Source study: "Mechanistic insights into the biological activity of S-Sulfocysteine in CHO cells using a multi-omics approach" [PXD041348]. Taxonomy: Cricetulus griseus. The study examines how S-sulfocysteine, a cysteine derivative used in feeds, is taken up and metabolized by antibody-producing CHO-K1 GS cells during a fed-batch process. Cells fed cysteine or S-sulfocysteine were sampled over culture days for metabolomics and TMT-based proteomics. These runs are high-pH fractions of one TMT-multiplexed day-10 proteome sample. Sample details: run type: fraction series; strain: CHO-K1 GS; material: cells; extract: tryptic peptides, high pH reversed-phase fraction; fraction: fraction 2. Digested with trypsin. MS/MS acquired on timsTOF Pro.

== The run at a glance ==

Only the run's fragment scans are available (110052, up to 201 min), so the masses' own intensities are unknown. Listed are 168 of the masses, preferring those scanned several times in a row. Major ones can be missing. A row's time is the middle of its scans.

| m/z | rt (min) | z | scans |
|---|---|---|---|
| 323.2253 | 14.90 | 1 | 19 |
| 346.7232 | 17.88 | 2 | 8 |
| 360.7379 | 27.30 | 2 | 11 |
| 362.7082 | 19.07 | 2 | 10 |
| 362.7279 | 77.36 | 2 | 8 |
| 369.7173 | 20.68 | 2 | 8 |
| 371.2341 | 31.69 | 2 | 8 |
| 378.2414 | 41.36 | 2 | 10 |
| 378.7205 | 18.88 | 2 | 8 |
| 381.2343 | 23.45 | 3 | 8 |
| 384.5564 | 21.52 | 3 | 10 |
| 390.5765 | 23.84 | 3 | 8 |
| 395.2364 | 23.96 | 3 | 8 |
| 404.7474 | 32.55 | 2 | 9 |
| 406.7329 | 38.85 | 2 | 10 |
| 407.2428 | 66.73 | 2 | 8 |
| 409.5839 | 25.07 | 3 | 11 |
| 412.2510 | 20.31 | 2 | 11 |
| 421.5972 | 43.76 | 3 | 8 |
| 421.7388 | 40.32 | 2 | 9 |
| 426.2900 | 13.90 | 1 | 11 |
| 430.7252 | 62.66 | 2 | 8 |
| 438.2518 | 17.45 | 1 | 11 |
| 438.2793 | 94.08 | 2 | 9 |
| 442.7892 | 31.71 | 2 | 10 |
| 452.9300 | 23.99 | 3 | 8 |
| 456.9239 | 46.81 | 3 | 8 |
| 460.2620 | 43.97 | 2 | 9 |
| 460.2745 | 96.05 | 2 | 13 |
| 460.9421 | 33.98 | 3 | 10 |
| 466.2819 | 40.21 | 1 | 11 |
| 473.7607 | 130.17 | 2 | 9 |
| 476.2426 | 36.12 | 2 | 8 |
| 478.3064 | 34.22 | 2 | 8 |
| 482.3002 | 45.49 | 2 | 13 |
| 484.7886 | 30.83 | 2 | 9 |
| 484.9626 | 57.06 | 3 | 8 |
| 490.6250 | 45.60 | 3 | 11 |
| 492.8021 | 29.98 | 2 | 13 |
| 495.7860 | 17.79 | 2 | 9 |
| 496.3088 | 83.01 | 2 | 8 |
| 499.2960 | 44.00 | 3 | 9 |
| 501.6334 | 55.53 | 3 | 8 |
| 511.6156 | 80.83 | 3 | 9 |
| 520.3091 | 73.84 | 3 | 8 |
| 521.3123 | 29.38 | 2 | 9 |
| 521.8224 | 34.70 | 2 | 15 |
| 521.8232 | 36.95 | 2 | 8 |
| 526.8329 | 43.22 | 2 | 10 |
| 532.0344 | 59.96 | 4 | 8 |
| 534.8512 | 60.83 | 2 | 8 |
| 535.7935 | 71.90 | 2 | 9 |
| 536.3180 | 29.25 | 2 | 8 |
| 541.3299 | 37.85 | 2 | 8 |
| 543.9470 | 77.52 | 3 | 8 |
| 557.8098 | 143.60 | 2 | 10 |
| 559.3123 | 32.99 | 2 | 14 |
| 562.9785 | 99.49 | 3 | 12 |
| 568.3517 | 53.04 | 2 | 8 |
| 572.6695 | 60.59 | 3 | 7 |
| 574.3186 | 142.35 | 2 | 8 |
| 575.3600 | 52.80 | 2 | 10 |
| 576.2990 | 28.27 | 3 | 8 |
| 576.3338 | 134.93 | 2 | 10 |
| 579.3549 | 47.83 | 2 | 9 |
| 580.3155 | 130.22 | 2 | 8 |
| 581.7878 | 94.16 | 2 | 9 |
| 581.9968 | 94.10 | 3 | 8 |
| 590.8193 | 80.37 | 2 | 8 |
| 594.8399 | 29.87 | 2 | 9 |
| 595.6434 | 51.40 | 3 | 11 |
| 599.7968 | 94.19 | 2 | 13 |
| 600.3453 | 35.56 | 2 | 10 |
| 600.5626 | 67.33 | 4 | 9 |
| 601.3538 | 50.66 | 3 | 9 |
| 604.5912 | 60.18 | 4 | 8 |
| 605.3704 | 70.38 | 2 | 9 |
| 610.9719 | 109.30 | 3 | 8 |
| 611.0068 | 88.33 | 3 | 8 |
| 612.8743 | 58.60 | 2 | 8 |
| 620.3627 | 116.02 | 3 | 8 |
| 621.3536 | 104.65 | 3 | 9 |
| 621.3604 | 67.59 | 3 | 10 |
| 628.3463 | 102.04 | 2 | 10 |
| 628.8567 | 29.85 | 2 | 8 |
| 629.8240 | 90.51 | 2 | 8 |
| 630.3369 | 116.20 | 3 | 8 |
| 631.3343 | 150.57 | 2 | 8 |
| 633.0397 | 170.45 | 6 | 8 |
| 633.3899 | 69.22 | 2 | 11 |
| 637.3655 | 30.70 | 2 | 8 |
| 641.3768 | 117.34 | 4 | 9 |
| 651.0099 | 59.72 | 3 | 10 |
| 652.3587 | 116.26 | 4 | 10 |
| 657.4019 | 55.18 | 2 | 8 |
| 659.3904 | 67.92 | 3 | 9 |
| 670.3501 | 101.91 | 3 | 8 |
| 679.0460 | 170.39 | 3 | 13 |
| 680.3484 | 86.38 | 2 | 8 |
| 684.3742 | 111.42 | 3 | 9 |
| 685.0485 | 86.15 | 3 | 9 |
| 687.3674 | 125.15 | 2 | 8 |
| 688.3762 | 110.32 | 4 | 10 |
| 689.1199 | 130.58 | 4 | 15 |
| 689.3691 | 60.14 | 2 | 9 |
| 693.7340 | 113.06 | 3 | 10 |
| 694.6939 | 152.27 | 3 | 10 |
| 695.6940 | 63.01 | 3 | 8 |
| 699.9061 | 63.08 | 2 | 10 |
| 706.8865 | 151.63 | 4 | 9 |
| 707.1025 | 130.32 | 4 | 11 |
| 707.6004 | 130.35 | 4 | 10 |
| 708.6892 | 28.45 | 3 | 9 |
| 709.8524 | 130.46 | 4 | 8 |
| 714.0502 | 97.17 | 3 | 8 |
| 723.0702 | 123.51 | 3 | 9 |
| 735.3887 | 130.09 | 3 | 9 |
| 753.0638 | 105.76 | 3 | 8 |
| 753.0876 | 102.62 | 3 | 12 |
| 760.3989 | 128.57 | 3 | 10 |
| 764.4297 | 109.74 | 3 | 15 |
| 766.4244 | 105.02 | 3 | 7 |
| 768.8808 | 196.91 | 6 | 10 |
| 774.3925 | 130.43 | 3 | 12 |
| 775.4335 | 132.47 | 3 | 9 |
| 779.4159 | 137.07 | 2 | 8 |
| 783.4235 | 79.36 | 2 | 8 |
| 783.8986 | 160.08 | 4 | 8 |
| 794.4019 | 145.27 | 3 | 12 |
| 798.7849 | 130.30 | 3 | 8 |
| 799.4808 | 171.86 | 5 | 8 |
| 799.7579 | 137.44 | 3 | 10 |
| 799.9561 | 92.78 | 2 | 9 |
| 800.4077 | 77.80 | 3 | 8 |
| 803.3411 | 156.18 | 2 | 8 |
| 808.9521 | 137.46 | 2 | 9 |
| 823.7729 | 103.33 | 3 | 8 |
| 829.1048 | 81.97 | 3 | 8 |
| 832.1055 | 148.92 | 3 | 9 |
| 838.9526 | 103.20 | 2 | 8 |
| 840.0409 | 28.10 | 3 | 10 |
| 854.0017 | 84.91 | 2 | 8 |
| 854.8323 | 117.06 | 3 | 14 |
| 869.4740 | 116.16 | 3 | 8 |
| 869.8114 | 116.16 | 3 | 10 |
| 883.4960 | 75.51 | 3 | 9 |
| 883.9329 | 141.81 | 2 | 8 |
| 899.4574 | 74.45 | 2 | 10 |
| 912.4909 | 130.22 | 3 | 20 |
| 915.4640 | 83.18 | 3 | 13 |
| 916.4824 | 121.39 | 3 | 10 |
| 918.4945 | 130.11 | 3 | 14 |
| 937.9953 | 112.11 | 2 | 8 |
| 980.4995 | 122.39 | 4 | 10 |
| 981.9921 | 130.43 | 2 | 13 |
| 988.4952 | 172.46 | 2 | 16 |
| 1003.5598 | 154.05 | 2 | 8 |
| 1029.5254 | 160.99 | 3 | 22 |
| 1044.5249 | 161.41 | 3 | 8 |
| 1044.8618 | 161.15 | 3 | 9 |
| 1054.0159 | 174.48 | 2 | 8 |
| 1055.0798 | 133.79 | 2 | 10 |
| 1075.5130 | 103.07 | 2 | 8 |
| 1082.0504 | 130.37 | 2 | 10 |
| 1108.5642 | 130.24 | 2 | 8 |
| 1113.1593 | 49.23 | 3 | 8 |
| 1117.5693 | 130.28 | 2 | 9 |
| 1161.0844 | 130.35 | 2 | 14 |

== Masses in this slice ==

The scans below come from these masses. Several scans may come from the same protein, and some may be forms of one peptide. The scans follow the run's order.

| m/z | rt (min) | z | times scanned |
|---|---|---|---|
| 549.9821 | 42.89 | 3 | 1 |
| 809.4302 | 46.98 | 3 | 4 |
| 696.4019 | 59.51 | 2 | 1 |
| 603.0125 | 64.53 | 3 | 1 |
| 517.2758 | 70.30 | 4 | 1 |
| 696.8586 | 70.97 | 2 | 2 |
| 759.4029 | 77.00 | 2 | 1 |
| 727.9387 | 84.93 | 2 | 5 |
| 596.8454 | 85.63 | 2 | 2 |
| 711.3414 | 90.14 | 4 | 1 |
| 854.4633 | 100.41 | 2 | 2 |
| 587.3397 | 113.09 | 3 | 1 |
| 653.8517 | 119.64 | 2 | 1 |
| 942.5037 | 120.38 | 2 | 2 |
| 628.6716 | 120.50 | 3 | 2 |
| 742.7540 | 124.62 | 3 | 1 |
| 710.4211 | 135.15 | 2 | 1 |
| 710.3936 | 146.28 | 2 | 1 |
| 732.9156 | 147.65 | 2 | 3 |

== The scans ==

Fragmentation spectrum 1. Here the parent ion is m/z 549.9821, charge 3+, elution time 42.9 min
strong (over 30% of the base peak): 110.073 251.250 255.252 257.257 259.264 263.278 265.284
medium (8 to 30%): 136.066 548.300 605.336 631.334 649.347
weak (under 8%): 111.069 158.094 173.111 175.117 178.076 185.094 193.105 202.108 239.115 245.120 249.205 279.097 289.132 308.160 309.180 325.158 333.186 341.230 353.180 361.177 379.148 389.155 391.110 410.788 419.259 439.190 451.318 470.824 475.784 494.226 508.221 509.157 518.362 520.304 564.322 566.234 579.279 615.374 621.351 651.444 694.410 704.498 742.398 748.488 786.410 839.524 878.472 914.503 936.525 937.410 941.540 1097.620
Peptide matches: {"(tmtpro)-NETHNPTVK(tmtpro)": "firm, 99%"}
Ions assigned:
451.318 → y(1)
651.444 → y(3)
748.488 → y(4)
419.259 → b(1)
548.300 → b(2)
649.347 → b(3)
786.410 → b(4)
631.334 → b(3)-H2O
520.304 → a(2)
621.351 → a(3)
110.073 → imm. H

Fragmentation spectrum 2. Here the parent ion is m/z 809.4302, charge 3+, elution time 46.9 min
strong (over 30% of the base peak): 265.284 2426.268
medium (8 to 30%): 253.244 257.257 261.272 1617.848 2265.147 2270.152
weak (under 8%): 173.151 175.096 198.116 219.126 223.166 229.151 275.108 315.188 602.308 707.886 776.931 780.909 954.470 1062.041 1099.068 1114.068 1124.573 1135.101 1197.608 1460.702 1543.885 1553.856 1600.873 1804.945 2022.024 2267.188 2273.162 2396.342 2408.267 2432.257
Peptide matches: {"(tmtpro)-TSESSASSRPQAEAGPGAK(tmtpro)": "tentative, 60%"}
Ions assigned:
1804.945 → y(16)
954.470 → b(7)
1197.608 → b(9)
2426.268 → precursor

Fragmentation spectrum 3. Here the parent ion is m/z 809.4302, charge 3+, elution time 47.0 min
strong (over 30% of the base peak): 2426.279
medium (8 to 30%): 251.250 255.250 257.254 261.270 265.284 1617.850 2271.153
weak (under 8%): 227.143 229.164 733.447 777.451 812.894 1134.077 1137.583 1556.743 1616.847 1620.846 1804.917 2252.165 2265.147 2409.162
Peptide matches: {"(tmtpro)-TSESSASSRPQAEAGPGAK(tmtpro)": "tentative, 60%"}
Ions assigned:
733.447 → y(5)
1804.917 → y(16)
2426.279 → precursor

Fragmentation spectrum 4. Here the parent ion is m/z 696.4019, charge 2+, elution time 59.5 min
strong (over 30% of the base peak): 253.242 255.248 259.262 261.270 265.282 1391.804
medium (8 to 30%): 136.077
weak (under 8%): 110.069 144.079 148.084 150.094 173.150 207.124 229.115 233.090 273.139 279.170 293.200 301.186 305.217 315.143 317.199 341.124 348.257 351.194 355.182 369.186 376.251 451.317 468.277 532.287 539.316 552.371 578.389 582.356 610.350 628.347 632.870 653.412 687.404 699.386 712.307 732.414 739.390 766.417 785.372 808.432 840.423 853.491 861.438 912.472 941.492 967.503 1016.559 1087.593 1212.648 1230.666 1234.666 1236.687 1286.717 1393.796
Peptide matches: {"(tmtpro)-AYAETTK(tmtpro)": "good, 90%"}
Ions assigned:
451.317 → y(1)
552.371 → y(2)
653.412 → y(3)
853.491 → y(5)
1016.559 → y(6)
376.251 → b(1)
539.316 → b(2)
610.350 → b(3)
739.390 → b(4)
941.492 → b(6)
348.257 → a(1)
582.356 → a(3)
687.404 → precursor-H2O++
1391.804 → precursor
136.077 → imm. Y

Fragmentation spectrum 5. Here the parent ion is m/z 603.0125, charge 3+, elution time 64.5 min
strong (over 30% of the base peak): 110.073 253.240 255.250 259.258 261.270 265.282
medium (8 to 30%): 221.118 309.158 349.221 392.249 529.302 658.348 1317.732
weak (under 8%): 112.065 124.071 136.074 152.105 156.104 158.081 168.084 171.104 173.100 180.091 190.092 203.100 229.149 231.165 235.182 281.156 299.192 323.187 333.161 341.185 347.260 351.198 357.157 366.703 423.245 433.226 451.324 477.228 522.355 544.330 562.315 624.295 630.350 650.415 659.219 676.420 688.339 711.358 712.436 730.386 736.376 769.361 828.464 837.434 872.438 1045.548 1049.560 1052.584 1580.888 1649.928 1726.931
Peptide matches: {"(tmtpro)-SHEAVESLQAK(tmtpro)": "firm, 99%"}
Ions assigned:
451.324 → y(1)
522.355 → y(2)
650.415 → y(3)
392.249 → b(1)
529.302 → b(2)
658.348 → b(3)
828.464 → b(5)
630.350 → a(3)
110.073 → imm. H

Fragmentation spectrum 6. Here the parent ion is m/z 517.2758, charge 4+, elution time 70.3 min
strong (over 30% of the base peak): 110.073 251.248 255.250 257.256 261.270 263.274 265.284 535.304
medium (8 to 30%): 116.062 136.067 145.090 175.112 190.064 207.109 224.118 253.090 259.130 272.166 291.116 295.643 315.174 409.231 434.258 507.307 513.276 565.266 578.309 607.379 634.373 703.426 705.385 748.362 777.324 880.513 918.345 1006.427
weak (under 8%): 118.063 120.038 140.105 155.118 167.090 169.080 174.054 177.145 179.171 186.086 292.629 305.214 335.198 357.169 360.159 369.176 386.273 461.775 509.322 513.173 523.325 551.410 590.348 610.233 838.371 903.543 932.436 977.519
Peptide matches: none found

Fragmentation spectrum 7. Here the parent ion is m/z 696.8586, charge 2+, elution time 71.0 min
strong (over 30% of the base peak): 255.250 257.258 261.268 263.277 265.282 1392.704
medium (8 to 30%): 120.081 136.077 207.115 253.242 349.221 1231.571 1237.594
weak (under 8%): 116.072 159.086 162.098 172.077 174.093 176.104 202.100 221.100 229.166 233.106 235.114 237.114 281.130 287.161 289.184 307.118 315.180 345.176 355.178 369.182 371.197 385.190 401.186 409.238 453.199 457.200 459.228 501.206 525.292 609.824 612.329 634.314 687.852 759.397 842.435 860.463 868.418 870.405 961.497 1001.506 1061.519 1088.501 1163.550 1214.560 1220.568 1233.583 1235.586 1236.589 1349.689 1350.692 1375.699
Peptide matches: none found

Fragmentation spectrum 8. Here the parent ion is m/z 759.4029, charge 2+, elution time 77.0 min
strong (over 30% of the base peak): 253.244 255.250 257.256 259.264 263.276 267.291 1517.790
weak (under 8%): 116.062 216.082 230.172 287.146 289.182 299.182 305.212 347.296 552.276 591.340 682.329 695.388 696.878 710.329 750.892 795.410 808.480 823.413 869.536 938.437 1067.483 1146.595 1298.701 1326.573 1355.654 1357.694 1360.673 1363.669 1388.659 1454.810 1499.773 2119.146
Peptide matches: {"(tmtpro)-NC(cam)MLDEK(tmtpro)": "good, 90%"}
Ions assigned:
695.388 → y(3)
808.480 → y(4)
710.329 → b(3)
823.413 → b(4)
938.437 → b(5)
1067.483 → b(6)
682.329 → a(3)
750.892 → precursor-NH3++
1517.790 → precursor
305.212 → cleaved tag

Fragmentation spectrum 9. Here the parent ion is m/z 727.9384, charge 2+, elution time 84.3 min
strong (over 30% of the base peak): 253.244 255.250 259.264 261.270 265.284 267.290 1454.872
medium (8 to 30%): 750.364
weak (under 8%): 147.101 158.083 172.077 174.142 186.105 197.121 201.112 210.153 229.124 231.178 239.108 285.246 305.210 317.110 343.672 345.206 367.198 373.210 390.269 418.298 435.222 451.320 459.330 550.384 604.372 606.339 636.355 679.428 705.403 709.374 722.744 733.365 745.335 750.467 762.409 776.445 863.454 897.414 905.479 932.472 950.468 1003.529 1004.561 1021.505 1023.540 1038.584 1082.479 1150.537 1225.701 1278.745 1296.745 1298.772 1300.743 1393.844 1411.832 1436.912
Peptide matches: {"(tmtpro)-LTADAEVK(tmtpro)": "good, 90%"}
Ions assigned:
451.320 → y(1)
550.384 → y(2)
679.428 → y(3)
750.467 → y(4)
418.298 → b(1)
705.403 → b(4)
776.445 → b(5)
905.479 → b(6)
1004.561 → b(7)
1454.872 → precursor

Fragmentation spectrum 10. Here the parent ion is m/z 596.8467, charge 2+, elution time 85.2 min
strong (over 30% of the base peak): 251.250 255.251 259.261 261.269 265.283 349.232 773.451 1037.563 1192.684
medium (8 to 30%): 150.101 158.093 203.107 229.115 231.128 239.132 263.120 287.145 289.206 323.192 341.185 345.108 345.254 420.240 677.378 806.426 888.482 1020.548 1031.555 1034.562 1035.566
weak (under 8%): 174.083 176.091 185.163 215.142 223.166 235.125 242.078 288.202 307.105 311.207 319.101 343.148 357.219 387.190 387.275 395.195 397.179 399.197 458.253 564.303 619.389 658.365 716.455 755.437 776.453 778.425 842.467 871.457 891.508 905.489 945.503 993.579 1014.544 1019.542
Peptide matches: {"(tmtpro)-DLGSELVR": "fair, 80%", "(tmtpro)-DLGSEVLR": "speculative, 5%"}
The peaks leave doubt about the order of one residue pair.
Ions assigned, taking the likeliest candidate:
387.275 → y(3)
773.451 → y(7)
420.240 → b(1)
677.378 → b(4)
806.426 → b(5)
158.093 → y(1)-NH3
755.437 → y(7)-H2O
778.425 → a(5)
1192.684 → precursor

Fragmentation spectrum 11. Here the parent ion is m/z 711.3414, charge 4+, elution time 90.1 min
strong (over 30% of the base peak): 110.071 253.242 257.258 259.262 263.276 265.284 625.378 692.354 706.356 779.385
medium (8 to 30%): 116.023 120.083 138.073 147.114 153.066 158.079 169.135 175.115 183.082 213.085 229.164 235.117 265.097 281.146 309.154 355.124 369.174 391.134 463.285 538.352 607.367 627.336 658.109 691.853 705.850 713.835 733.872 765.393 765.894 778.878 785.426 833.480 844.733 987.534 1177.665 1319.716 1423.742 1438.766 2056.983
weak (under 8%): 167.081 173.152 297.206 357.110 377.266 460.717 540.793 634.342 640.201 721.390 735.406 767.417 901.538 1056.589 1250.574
Peptide matches: {"(tmtpro)-TGPVLEHPDC(cam)FPC(cam)QDC(cam)SSK(tmtpro)": "good, 90%"}
Ions assigned:
538.352 → y(2)
625.378 → y(3)
785.426 → y(4)
463.285 → b(2)
901.538 → b(6)
705.850 → b(10)++
779.385 → b(11)++
607.367 → y(3)-H2O
767.417 → y(4)-H2O
110.071 → imm. H
120.083 → imm. F

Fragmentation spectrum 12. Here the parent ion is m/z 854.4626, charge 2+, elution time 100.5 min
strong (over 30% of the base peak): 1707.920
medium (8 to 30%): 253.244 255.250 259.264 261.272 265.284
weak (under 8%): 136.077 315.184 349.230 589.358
Peptide matches: {"(tmtpro)-GDLTIANLGTSEGR": "tentative, 60%"}
Ions assigned:
1707.920 → precursor

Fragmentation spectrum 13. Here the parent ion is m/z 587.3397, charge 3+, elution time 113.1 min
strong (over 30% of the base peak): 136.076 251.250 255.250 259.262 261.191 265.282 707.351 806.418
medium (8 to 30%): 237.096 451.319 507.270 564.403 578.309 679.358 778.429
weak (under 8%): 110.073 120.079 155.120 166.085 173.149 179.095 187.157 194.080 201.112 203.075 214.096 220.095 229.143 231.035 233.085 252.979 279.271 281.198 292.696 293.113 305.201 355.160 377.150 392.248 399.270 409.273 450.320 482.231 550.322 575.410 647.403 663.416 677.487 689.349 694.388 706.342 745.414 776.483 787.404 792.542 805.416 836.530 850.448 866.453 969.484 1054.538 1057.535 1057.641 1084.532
Peptide matches: {"(tmtpro)-SADEVLFSGVK(tmtpro)": "good, 95%"}
Ions assigned:
451.319 → y(1)
392.248 → b(1)
578.309 → b(3)
707.351 → b(4)
806.418 → b(5)
679.358 → a(4)
778.429 → a(5)
120.079 → imm. F

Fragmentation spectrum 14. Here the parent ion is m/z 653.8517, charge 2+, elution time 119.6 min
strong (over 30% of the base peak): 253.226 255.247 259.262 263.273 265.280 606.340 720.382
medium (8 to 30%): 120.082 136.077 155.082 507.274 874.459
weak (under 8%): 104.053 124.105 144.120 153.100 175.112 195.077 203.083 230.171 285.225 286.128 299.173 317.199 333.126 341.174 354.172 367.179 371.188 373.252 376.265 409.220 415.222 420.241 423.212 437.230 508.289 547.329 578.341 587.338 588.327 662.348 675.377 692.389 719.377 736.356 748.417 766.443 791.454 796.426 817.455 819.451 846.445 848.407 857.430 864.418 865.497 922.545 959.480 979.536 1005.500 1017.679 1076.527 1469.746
Peptide matches: {"(tmtpro)-DSVNPGMAVL": "firm, 99%"}
Ions assigned:
420.241 → b(1)
507.274 → b(2)
606.340 → b(3)
720.382 → b(4)
874.459 → b(6)
1005.500 → b(7)
1076.527 → b(8)
588.327 → b(3)-H2O
857.430 → b(6)-NH3
578.341 → a(3)
692.389 → a(4)
104.053 → imm. M

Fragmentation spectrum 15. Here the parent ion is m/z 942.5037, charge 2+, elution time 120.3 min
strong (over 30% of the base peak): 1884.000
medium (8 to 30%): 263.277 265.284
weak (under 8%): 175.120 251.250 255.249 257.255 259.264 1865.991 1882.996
Peptide matches: {"(tmtpro)-LLTEEGQSLGTFER": "tentative, 60%"}
Ions assigned:
175.120 → y(1)
1884.000 → precursor

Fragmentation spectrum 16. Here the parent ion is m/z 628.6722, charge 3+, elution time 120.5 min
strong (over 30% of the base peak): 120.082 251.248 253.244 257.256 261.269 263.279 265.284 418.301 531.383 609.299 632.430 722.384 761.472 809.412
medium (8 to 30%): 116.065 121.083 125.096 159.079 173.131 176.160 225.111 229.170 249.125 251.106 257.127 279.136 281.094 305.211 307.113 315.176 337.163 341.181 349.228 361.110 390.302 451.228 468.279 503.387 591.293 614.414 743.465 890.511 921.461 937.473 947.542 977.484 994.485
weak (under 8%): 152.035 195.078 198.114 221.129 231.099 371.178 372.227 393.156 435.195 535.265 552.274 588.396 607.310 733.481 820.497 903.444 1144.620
Peptide matches: {"(tmtpro)-LLTEEGQSLGTFER": "firm, 99%"}
Ions assigned:
451.228 → y(3)
552.274 → y(4)
609.299 → y(5)
722.384 → y(6)
809.412 → y(7)
937.473 → y(8)
994.485 → y(9)
418.301 → b(1)
531.383 → b(2)
632.430 → b(3)
761.472 → b(4)
890.511 → b(5)
947.542 → b(6)
591.293 → y(5)-H2O
977.484 → y(9)-NH3
614.414 → b(3)-H2O
743.465 → b(4)-H2O
1144.620 → b(8)-H2O
390.302 → a(1)
503.387 → a(2)
733.481 → a(4)
221.129 → int TF-CO
231.099 → int TE
249.125 → int TF
120.082 → imm. F

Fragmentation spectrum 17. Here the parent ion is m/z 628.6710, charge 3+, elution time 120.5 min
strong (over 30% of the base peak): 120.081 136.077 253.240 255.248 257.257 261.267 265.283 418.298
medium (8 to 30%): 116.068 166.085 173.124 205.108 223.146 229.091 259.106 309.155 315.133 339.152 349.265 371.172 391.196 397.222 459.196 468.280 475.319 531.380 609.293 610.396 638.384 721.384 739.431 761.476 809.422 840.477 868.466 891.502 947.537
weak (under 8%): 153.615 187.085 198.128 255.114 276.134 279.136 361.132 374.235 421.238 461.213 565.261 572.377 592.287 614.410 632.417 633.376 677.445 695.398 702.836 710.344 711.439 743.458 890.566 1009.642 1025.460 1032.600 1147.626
The same precursor as scan 16 and at about the same time. Recurring here: scan 16's b(1), b(2), b(4), b(6), y(5) and y(7).
Peptide matches: {"(tmtpro)-LLTEEGQSLGTFER": "good, 90%"}
Ions assigned:
609.293 → y(5)
809.422 → y(7)
418.298 → b(1)
531.380 → b(2)
761.476 → b(4)
947.537 → b(6)
614.410 → b(3)-H2O
743.458 → b(4)-H2O
120.081 → imm. F

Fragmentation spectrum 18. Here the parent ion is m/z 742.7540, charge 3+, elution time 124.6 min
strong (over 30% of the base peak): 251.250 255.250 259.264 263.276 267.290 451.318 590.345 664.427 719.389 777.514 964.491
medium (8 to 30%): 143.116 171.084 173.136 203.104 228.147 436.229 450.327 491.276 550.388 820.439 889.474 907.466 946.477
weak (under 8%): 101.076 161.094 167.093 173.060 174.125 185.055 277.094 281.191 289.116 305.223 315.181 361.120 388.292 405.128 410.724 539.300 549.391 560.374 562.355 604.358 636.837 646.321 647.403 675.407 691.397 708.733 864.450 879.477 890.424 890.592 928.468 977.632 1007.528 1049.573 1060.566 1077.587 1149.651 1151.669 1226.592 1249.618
Peptide matches: {"(tmtpro)-GEVETSGIGDSILNVK(tmtpro)": "firm, 99%"}
Ions assigned:
451.318 → y(1)
550.388 → y(2)
664.427 → y(3)
777.514 → y(4)
890.592 → y(5)
977.632 → y(6)
491.276 → b(2)
590.345 → b(3)
719.389 → b(4)
820.439 → b(5)
907.466 → b(6)
964.491 → b(7)
1077.587 → b(8)
1249.618 → b(10)
647.403 → y(3)-NH3
946.477 → b(7)-H2O
562.355 → a(3)
691.397 → a(4)
879.477 → a(6)
1049.573 → a(8)

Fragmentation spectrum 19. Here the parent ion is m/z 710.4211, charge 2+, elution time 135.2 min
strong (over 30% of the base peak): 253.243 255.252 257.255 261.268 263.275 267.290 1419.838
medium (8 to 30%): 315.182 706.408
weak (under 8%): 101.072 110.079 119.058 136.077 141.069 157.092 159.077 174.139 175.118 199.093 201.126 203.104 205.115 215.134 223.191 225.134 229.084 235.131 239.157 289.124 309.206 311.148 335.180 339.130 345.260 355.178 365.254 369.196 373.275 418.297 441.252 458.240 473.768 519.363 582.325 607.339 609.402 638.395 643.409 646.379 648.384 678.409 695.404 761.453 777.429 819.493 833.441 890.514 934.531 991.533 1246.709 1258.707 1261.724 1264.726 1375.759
Peptide matches: {"(tmtpro)-TLEEILLER": "speculative, 30%"}
Ions assigned:
175.118 → y(1)
643.409 → y(5)
648.384 → b(3)
777.429 → b(4)
890.514 → b(5)
1419.838 → precursor

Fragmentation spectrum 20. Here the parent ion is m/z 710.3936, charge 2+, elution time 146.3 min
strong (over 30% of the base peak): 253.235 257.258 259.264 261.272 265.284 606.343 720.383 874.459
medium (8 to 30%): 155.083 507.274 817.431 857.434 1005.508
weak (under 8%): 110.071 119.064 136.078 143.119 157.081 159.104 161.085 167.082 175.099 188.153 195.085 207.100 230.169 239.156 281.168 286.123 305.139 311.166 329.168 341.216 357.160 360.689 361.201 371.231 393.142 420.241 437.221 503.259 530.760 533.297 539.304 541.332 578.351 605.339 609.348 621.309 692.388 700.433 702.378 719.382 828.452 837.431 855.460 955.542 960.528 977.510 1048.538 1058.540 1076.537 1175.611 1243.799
Compared with scan 14, the neutral mass is about 113.08 Da heavier. Recurring here: that scan's b(1), b(2), b(3), b(4), b(6), b(7) and b(8).
Peptide matches: {"(tmtpro)-DSVNPGMAVLL": "firm, 99%"}
Ions assigned:
420.241 → b(1)
507.274 → b(2)
606.343 → b(3)
720.383 → b(4)
817.431 → b(5)
874.459 → b(6)
1005.508 → b(7)
1076.537 → b(8)
1175.611 → b(9)
702.378 → b(4)-H2O
857.434 → b(6)-NH3
578.351 → a(3)
692.388 → a(4)
977.510 → a(7)
1048.538 → a(8)
155.083 → int PG
286.123 → int PGM
357.160 → int PGMA

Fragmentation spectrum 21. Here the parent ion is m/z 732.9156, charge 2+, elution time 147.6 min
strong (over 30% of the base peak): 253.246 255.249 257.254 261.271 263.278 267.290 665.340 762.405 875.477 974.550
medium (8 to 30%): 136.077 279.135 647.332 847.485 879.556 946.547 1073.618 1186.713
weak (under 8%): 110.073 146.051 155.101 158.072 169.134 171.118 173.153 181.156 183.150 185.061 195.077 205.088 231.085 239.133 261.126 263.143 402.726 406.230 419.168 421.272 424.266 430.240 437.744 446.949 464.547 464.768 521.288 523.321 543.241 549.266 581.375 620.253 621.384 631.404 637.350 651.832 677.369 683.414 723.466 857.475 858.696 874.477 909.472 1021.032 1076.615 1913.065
Peptide matches: {"(tmtpro)-SEGSPLVVLPY": "firm, 99%"}
Ions assigned:
279.135 → y(2)
521.288 → b(2)
665.340 → b(4)
762.405 → b(5)
875.477 → b(6)
974.550 → b(7)
1073.618 → b(8)
1186.713 → b(9)
261.126 → y(2)-H2O
647.332 → b(4)-H2O
857.475 → b(6)-H2O
637.350 → a(4)
847.485 → a(6)
136.077 → imm. Y

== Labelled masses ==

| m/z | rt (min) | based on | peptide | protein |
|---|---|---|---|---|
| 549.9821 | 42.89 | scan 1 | (tmtpro)-NETHNPTVK(tmtpro) | Met |
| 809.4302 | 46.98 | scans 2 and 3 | (tmtpro)-TSESSASSRPQAEAGPGAK(tmtpro) (uncertain) | Zc3h11a, if the peptide is right |
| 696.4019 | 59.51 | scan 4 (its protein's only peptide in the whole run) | (tmtpro)-AYAETTK(tmtpro) | MAGE protein containing protein (A0A061HVC1) (rests on one peptide) |
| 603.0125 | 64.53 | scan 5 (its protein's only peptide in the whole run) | (tmtpro)-SHEAVESLQAK(tmtpro) | UHRF1-binding protein 1 (G3HS02) (rests on one peptide) |
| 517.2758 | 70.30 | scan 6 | not assigned | - |
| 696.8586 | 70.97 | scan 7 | not assigned | - |
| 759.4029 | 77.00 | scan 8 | (tmtpro)-NC(cam)MLDEK(tmtpro) | Met |
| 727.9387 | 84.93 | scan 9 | (tmtpro)-LTADAEVK(tmtpro) | Zc3h11a |
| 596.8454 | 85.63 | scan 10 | (tmtpro)-DLGSELVR (uncertain) | Met, if the peptide is right |
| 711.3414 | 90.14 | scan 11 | (tmtpro)-TGPVLEHPDC(cam)FPC(cam)QDC(cam)SSK(tmtpro) | Met |
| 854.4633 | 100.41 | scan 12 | (tmtpro)-GDLTIANLGTSEGR (uncertain) | Met, if the peptide is right |
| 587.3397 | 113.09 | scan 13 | (tmtpro)-SADEVLFSGVK(tmtpro) | Snx5 |
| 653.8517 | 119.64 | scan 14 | (tmtpro)-DSVNPGMAVL | Slc25a24 |
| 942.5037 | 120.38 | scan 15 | (tmtpro)-LLTEEGQSLGTFER (uncertain) | Slc25a24, if the peptide is right |
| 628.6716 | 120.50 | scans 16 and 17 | (tmtpro)-LLTEEGQSLGTFER | Slc25a24 |
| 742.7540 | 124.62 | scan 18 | (tmtpro)-GEVETSGIGDSILNVK(tmtpro) | Zc3h11a |
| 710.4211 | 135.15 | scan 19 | (tmtpro)-TLEEILLER (only a guess) | Zc3h11a, if the peptide is right |
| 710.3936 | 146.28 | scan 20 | (tmtpro)-DSVNPGMAVLL | Slc25a24 |
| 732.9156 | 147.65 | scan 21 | (tmtpro)-SEGSPLVVLPY | Met |

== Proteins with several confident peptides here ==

- Scans 1, 8, 11 and 21: 4 peptides of Hepatocyte growth factor receptor (Met, A0A9J7F1W8). These scans cover residues 86-104, 1157-1167, 1179-1187 and 1217-1223 of its 1389 residues. Scans 10 and 12 may belong here too.
- Scans 9 and 18: 2 peptides of Zinc finger CCCH domain-containing protein 11A isoform X4 (Zc3h11a, A0A9J7GXN8). These scans cover residues 411-418 and 601-616 of its 791 residues. Scans 2, 3 and 19 may belong here too.
- Scans 14, 16, 17 and 20: 3 peptides of Mitochondrial adenyl nucleotide antiporter SLC25A24 (Slc25a24, A0A8C2MCZ0). These scans cover residues 276-289 and 377-387 of its 475 residues. Scan 15 may belong here too.